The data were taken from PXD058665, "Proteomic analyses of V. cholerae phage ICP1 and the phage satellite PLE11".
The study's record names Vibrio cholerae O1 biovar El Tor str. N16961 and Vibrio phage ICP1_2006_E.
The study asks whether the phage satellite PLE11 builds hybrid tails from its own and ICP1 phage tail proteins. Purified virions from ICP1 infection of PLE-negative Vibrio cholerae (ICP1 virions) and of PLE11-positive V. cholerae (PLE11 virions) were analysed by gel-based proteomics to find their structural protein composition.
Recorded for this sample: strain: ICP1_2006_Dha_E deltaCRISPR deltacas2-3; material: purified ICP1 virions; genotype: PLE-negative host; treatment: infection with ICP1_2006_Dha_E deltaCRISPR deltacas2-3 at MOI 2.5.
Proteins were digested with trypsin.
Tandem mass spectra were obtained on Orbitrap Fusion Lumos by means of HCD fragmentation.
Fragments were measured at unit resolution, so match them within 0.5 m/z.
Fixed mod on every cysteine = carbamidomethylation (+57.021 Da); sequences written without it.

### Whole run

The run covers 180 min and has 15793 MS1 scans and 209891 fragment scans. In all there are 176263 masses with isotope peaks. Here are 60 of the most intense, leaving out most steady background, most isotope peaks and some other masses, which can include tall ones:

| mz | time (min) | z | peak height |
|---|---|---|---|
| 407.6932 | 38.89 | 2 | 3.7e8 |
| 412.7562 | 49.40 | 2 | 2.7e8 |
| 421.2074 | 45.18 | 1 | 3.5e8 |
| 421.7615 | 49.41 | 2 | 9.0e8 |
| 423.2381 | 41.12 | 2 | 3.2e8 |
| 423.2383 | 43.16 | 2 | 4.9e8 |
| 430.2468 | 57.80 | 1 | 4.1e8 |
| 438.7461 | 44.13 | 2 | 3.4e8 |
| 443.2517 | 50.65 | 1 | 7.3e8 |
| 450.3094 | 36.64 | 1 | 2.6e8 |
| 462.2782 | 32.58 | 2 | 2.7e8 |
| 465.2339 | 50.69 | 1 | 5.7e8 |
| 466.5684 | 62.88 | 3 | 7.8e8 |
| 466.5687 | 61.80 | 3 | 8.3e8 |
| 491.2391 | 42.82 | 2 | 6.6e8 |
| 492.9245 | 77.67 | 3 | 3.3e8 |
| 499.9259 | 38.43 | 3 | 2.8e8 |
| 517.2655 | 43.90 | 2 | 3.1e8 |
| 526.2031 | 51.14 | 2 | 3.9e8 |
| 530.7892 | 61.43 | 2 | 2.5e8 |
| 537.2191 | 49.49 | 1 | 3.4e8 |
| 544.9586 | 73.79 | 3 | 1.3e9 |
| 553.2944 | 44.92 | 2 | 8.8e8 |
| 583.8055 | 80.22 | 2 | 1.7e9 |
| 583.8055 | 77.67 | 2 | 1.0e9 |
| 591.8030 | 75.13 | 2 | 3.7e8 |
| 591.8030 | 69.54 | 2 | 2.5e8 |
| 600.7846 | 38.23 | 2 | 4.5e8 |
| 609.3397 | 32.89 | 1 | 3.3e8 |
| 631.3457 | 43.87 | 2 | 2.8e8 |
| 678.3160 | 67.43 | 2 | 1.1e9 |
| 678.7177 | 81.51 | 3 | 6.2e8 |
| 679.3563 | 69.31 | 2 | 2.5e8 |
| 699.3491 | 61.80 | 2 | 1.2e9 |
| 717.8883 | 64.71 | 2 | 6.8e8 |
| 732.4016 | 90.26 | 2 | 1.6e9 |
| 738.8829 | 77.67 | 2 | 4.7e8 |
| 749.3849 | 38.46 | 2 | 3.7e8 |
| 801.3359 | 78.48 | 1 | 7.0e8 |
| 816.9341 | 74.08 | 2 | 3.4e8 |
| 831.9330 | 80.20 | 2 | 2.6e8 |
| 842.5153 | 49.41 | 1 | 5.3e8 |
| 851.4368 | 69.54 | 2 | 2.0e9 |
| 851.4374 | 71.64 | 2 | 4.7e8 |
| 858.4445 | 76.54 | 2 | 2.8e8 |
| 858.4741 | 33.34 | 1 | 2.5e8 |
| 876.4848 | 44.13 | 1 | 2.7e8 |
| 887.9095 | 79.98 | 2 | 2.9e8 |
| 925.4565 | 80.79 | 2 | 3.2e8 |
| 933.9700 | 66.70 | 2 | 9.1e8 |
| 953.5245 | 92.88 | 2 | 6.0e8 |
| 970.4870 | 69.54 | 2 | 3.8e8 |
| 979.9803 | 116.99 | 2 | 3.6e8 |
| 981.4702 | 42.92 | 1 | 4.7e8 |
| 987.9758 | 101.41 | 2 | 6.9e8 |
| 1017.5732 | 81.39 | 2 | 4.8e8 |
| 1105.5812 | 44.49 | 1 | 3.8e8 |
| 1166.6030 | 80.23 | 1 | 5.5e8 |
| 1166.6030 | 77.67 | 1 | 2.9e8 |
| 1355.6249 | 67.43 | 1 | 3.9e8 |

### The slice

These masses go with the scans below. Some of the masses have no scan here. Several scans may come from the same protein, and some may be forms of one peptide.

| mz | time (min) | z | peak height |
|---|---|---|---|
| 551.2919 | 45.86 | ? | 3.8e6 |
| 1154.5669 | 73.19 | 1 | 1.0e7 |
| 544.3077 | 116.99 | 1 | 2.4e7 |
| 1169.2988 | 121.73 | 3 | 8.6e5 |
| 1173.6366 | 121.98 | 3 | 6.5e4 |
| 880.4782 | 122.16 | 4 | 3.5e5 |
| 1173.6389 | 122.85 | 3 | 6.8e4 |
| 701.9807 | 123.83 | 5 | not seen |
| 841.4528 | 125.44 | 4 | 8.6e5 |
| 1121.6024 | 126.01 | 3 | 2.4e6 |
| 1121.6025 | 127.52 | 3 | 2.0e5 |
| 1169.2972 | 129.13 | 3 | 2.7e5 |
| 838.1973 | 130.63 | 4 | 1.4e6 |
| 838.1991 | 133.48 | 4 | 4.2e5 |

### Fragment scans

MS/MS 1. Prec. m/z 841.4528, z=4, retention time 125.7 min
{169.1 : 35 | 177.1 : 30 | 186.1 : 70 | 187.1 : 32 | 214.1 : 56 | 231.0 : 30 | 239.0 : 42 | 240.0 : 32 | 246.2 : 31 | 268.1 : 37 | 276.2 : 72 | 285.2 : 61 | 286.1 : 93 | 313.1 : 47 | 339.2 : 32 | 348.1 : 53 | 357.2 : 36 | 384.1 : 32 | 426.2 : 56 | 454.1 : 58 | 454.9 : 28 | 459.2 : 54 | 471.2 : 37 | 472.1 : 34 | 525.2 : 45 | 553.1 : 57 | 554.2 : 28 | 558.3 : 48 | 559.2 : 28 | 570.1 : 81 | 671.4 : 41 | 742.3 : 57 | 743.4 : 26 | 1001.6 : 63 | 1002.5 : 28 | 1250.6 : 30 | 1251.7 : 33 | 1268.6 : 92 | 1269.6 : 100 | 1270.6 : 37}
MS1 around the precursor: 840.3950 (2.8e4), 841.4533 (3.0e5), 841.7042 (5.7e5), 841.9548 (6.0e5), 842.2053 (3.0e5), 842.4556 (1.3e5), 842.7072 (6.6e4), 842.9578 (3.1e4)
Rank 1: ADVANVVGFIDDQQFGE(me)FKPAVGTTALVNVVK - 20%; ADVANVVGFID(me)DQQFGEFKPAVGTTALVNVVK - 10%; ADVANVVGFIDD(me)QQFGEFKPAVGTTALVNVVK - 10%; none of these - 60%
Ion assignments (first sequence): y2 246.2, b3-H2O 268.1, b3 286.1, b4 357.2, y4 459.2, b5 471.2, y5 558.3, b6 570.1, y6 671.4, y7 742.3, y7 M+1 743.4, y10 1001.6, y10 M+1 1002.5, y13-H2O 1250.6, b24-H2O(2+) or y13-NH3 1251.7, y13 1268.6

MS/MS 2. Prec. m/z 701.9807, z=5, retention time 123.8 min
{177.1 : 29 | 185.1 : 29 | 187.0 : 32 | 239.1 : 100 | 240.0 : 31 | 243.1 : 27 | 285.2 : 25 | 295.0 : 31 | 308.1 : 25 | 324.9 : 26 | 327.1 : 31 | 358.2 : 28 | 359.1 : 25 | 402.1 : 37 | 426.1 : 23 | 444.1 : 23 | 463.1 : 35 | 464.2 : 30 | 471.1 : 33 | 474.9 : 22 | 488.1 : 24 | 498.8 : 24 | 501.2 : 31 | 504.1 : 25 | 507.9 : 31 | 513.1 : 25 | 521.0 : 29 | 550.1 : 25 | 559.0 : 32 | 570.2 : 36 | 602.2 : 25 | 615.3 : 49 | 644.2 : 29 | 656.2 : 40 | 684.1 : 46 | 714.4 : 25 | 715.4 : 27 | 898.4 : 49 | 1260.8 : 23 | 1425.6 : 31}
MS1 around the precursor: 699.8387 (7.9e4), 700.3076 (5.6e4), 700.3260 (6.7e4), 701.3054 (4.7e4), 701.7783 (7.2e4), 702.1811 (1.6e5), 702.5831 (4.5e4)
Rank 1: ADVANVVGFIDDQQFGEFKPAVGTTALVNVVKR with an M+1 precursor - 45%; ADVANVVGFIDDQQ(deam)FGEFKPAVGTTALVNVVKR - 5%; none of these - 50%
Ion assignments (first sequence): b2 187.0, y2-H2O 285.2, y5(2+) 308.1, y3 402.1, b5 471.1, y4 501.2, b6 570.2, y5 615.3, y6 714.4, y8 898.4

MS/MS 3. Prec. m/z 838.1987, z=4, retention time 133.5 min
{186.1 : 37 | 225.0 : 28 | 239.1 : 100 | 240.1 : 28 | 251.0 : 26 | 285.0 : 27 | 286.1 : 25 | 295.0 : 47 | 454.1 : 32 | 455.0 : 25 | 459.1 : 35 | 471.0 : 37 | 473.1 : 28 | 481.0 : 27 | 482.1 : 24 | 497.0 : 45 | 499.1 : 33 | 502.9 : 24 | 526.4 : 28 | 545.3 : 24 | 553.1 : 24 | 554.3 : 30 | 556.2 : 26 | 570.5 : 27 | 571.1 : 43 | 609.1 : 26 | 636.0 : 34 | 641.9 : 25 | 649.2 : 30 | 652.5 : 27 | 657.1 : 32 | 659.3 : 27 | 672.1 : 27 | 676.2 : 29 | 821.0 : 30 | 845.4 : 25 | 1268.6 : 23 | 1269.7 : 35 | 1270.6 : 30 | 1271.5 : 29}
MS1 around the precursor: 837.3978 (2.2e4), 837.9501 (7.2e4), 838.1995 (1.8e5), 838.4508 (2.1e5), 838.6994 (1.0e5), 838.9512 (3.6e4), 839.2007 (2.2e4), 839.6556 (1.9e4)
Rank 1: unknown

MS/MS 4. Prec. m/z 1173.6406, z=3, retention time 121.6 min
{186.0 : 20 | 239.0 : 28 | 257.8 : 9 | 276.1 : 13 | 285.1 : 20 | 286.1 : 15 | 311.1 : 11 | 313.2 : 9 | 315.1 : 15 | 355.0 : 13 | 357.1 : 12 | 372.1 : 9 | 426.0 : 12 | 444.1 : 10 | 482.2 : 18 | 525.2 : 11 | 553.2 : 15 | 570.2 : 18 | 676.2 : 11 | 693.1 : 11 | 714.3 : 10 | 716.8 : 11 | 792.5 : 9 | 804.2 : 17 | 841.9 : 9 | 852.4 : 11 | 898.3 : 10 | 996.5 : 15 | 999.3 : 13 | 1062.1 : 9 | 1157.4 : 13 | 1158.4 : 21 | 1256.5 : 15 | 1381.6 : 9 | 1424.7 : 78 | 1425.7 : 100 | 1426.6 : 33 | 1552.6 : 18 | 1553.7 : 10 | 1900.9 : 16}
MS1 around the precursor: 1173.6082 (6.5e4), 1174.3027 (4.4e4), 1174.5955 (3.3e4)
Rank 1: no reliable match

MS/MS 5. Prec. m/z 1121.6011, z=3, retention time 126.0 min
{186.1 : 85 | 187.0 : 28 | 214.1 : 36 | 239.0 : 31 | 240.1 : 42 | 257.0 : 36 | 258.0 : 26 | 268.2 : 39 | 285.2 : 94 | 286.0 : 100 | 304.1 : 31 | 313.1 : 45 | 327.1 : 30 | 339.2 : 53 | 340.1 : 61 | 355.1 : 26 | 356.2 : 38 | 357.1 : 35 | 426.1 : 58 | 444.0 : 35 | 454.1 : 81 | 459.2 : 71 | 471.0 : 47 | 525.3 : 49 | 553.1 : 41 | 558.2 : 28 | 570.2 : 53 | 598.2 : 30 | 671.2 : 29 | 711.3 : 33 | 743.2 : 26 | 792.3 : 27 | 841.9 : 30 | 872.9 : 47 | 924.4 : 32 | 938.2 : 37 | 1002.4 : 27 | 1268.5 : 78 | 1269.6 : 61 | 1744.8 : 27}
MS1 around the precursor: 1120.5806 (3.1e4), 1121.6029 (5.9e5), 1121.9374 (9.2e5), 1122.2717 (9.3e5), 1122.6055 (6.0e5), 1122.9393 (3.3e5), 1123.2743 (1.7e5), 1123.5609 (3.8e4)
Rank 1: ADVANVVGFIDDQQFGE(me)FKPAVGTTALVNVVK - 25%; none of these - 75%
Ion assignments: b3 286.0, y3-H2O 327.1, b5-NH3 454.1, y4 459.2, b5 471.0, y5 558.2, b6 570.2, y6 671.2, y17(2+) 872.9, y13 1268.5, y13 M+1 1269.6

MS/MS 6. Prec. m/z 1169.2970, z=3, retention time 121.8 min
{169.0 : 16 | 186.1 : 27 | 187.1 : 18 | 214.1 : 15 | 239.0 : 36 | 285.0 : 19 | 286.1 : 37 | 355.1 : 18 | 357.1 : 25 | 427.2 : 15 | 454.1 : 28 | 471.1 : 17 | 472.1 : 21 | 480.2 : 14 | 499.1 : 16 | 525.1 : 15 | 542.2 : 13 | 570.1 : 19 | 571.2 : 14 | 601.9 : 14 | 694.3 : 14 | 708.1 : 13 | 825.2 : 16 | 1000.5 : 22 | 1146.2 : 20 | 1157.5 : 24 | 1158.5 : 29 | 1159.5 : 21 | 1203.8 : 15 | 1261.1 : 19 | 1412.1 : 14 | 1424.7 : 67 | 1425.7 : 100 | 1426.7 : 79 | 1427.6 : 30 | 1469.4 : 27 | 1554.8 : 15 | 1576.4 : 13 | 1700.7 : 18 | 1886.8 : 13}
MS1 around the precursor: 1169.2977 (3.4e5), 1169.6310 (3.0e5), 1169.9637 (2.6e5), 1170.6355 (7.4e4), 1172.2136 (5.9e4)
Rank 1: ADVANVVGFIDDQQFGEFKPAVGTTALVN(deam)VVKR - 20%; ADVANVVGFIDDQQFGEFKPAVGTTALVNVVKR with an M+1 precursor - 15%; none of these - 65%
Ion assignments (first sequence): y2-H2O 285.0, b3 286.1, b4 357.1, b5-NH3 454.1, b5 471.1, b6 570.1, y9 1000.5, y11 1158.5, y11 M+1 1159.5, y23(2+) 1261.1, y14 1425.7, y14 M+1 1426.7, y18 1886.8

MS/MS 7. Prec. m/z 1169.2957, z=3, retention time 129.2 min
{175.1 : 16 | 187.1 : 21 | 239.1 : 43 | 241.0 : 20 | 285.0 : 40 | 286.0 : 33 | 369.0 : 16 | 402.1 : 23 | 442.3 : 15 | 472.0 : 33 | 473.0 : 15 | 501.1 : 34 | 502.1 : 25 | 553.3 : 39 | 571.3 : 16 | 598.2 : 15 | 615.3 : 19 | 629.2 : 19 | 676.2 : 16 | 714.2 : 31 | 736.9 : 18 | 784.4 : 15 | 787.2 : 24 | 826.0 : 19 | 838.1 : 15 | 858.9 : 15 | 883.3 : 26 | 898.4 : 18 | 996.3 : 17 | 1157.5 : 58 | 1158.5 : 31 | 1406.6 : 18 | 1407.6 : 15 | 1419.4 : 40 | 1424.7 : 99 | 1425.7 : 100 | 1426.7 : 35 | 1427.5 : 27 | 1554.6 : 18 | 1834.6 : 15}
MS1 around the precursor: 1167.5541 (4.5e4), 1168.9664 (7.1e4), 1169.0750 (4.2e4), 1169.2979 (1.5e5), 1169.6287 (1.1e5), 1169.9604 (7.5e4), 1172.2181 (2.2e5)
Rank 1: ADVAN(deam)VVGFIDDQQFGEFKPAVGTTALVNVVKR - 75%; ADVANVVGFIDDQQFGEFKPAVGTTALVNVVKR with an M+1 precursor - 5%; none of these - 20%
Ion assignments (first sequence): y1 175.1, b2 187.1, y2-H2O 285.0, y3 402.1, b5 472.0, y4 501.1, b6 571.3, y5-NH3 598.2, y5 615.3, y18(3+) or y12(2+) 629.2, y6 714.2, y8 898.4, y11 1157.5, y11 M+1 1158.5, y14-H2O 1406.6, y14-H2O M+1 1407.6, y14 1424.7, y14 M+1 1425.7

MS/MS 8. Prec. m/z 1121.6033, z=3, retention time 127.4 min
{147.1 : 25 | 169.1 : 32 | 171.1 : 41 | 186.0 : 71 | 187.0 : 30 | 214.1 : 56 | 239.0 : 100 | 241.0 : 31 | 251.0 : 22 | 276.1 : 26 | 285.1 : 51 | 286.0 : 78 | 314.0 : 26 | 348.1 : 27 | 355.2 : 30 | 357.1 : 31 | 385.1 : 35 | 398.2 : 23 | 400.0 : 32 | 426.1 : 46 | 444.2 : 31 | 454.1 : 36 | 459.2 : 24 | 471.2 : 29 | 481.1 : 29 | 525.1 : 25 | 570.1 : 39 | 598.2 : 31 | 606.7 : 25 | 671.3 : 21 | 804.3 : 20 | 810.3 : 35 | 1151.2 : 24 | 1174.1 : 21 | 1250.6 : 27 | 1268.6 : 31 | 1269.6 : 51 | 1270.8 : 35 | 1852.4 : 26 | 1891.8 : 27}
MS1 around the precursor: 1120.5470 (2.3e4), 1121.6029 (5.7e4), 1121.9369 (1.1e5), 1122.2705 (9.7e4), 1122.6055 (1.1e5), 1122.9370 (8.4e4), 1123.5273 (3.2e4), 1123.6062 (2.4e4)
Rank 1: ADVANVVGFIDDQQFGE(me)FKPAVGTTALVNVVK - 25%; ADVANVVGFID(me)DQQFGEFKPAVGTTALVNVVK - 5%; ADVANVVGFIDD(me)QQFGEFKPAVGTTALVNVVK - 5%; none of these - 65%
Ion assignments (first sequence): y1 147.1, b3 286.0, b4 357.1, b5-NH3 454.1, y4 459.2, b5 471.2, b6 570.1, y6 671.3, b15(2+) 810.3, y13-H2O 1250.6, y13 1268.6

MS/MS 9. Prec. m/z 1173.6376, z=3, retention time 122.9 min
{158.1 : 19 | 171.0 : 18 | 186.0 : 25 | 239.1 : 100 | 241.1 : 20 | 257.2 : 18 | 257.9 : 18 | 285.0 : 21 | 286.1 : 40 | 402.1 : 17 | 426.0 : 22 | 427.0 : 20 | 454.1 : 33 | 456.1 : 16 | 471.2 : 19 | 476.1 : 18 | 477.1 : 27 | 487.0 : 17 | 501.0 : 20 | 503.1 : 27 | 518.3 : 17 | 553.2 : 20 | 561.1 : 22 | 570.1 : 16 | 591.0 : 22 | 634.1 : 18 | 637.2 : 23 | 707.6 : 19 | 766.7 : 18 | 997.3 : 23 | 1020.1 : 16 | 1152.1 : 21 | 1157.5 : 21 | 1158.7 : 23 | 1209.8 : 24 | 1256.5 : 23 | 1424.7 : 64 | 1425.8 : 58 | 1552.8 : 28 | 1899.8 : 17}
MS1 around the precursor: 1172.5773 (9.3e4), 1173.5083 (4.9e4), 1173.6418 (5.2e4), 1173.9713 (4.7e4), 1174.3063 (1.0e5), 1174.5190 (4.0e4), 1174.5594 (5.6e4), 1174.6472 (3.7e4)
Rank 1: ADVANVVGFIDDQQFGE(me)FKPAVGTTALVNVVKR - 35%; none of these - 65%
Ion assignments: y1-NH3 158.1, a3 257.9, y2-H2O 285.0, b3 286.1, y3 402.1, b5-NH3 454.1, b5 471.2, y4 501.0, b6-NH3 553.2, b6 570.1, y18(3+) 634.1, y21(2+) 1152.1, y11 1157.5, y22(2+) or b23(2+) 1209.8, y12 1256.5, y14 1424.7, y15 1552.8, y18 1899.8

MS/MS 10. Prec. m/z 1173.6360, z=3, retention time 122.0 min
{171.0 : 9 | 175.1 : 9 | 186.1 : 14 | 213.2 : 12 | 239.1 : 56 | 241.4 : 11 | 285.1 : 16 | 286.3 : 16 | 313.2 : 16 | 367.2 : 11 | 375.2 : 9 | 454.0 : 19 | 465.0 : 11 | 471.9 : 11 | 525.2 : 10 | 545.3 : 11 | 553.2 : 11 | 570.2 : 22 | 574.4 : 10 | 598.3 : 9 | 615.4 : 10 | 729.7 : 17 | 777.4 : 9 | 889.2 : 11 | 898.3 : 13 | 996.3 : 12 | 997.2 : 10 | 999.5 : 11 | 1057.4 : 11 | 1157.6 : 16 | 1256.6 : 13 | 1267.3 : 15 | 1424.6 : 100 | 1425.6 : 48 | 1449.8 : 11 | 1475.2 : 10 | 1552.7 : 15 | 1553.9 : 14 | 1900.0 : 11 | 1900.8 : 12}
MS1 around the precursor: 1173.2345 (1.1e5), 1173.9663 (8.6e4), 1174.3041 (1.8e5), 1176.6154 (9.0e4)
Rank 1: ADVANVVGFIDDQQFGE(me)FKPAVGTTALVNVVKR - 25%; ADVANVVGFID(me)DQQFGEFKPAVGTTALVNVVKR - 5%; ADVANVVGFIDD(me)QQFGEFKPAVGTTALVNVVKR - 5%; none of these - 65%
Ion assignments (first sequence): y1 175.1, y2-H2O 285.1, b5-NH3 454.0, b6-NH3 553.2, b6 570.2, y5-NH3 598.3, y5 615.4, y8 898.3, y9 999.5, y11 1157.6, y12 1256.6, y23(2+) 1267.3, y14 1424.6, y27(2+) 1475.2, y15 1552.7, y15 M+1 1553.9, y18 1900.0, y18 M+1 1900.8

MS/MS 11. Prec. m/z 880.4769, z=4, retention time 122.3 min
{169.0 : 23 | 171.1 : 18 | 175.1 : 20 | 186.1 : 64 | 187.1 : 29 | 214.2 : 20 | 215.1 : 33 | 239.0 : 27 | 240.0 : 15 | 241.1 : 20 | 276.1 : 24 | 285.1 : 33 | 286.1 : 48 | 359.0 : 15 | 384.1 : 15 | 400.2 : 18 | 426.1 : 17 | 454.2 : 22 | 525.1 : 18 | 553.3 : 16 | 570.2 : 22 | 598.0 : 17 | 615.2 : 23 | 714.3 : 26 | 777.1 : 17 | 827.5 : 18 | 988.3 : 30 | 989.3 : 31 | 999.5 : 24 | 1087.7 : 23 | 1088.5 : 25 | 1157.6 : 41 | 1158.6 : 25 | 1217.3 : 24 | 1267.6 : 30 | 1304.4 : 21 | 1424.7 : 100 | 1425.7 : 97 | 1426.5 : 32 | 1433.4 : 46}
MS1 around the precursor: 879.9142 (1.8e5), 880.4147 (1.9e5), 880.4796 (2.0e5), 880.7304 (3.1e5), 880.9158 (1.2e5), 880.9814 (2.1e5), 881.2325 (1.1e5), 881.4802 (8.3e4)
Rank 1: ADVANVVGFIDDQQFGE(me)FKPAVGTTALVNVVKR - 25%; ADVANVVGFID(me)DQQFGEFKPAVGTTALVNVVKR - 5%; ADVANVVGFIDD(me)QQFGEFKPAVGTTALVNVVKR - 5%; none of these - 65%
Ion assignments (first sequence): b2-H2O 169.0, y1 175.1, y2-H2O 285.1, b3 286.1, y3-H2O 384.1, b5-NH3 454.2, b6 570.2, y5 or y17(3+) 615.2, y6 714.3, y15(2+) 777.1, y7 827.5, y9 999.5, y20(2+) 1088.5, y11 1157.6, y11 M+1 1158.6, y23(2+) 1267.6, y14 1424.7

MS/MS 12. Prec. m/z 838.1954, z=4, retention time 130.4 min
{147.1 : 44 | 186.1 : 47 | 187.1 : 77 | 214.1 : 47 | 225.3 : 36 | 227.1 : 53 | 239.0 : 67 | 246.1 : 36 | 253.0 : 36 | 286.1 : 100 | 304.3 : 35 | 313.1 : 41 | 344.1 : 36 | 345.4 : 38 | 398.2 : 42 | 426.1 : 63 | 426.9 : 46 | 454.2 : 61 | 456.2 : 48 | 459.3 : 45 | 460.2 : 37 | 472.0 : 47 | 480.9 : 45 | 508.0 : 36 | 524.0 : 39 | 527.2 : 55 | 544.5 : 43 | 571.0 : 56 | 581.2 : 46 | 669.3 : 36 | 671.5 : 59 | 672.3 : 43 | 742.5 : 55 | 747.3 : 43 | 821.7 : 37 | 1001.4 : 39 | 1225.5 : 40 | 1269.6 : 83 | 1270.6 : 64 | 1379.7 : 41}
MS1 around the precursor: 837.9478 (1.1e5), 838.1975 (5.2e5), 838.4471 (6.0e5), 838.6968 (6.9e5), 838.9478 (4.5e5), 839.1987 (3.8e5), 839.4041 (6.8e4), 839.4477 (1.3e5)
Rank 1: ADVAN(deam)VVGFIDDQQFGEFKPAVGTTALVNVVK - 70%; ADVANVVGFIDDQ(deam)QFGEFKPAVGTTALVNVVK - 5%; ADVANVVGFIDDQQ(deam)FGEFKPAVGTTALVNVVK - 5%; none of these - 20%
Ion assignments (first sequence): y1 147.1, b2 187.1, y2 246.1, b3 286.1, y3 345.4, b5-H2O 454.2, y4 459.3, b5 472.0, y19(3+) 669.3, y6 671.5, y7 742.5, y10 1001.4

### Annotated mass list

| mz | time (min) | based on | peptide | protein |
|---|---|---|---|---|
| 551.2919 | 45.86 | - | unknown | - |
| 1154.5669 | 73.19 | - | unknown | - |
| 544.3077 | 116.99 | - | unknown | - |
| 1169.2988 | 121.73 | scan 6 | ADVANVVGFIDDQQFGEFKPAVGTTALVN(deam)VVKR (only a guess) | ORF123, if the peptide is right |
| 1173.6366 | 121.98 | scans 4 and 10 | ADVANVVGFIDDQQFGE(me)FKPAVGTTALVNVVKR (only a guess) | ORF123, if the peptide is right |
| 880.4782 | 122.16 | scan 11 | ADVANVVGFIDDQQFGE(me)FKPAVGTTALVNVVKR (only a guess) | ORF123, if the peptide is right |
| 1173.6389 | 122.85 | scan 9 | ADVANVVGFIDDQQFGE(me)FKPAVGTTALVNVVKR (only a guess) | ORF123, if the peptide is right |
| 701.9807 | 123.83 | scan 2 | ADVANVVGFIDDQQFGEFKPAVGTTALVNVVKR with an M+1 precursor (only a guess) | ORF123, if the peptide is right |
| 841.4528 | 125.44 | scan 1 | ADVANVVGFIDDQQFGE(me)FKPAVGTTALVNVVK (only a guess) | ORF123, if the peptide is right |
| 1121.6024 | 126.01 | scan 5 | ADVANVVGFIDDQQFGE(me)FKPAVGTTALVNVVK (only a guess) | ORF123, if the peptide is right |
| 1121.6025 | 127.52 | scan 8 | ADVANVVGFIDDQQFGE(me)FKPAVGTTALVNVVK (only a guess) | ORF123, if the peptide is right |
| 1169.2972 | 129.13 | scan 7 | ADVAN(deam)VVGFIDDQQFGEFKPAVGTTALVNVVKR (modification uncertain) | ORF123 |
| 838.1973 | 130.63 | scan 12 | ADVAN(deam)VVGFIDDQQFGEFKPAVGTTALVNVVK (site uncertain) | ORF123 |
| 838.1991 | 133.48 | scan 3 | unknown | - |

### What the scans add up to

- Scans 7 and 12: 2 peptides of Uncharacterized protein ORF123 (ORF123, F1D1E6, Vibrio phage ICP1). These scans cover residues 47-79 of its 127 residues. Scans 1, 2, 5, 6, 8, 9, 10 and 11 may belong here too.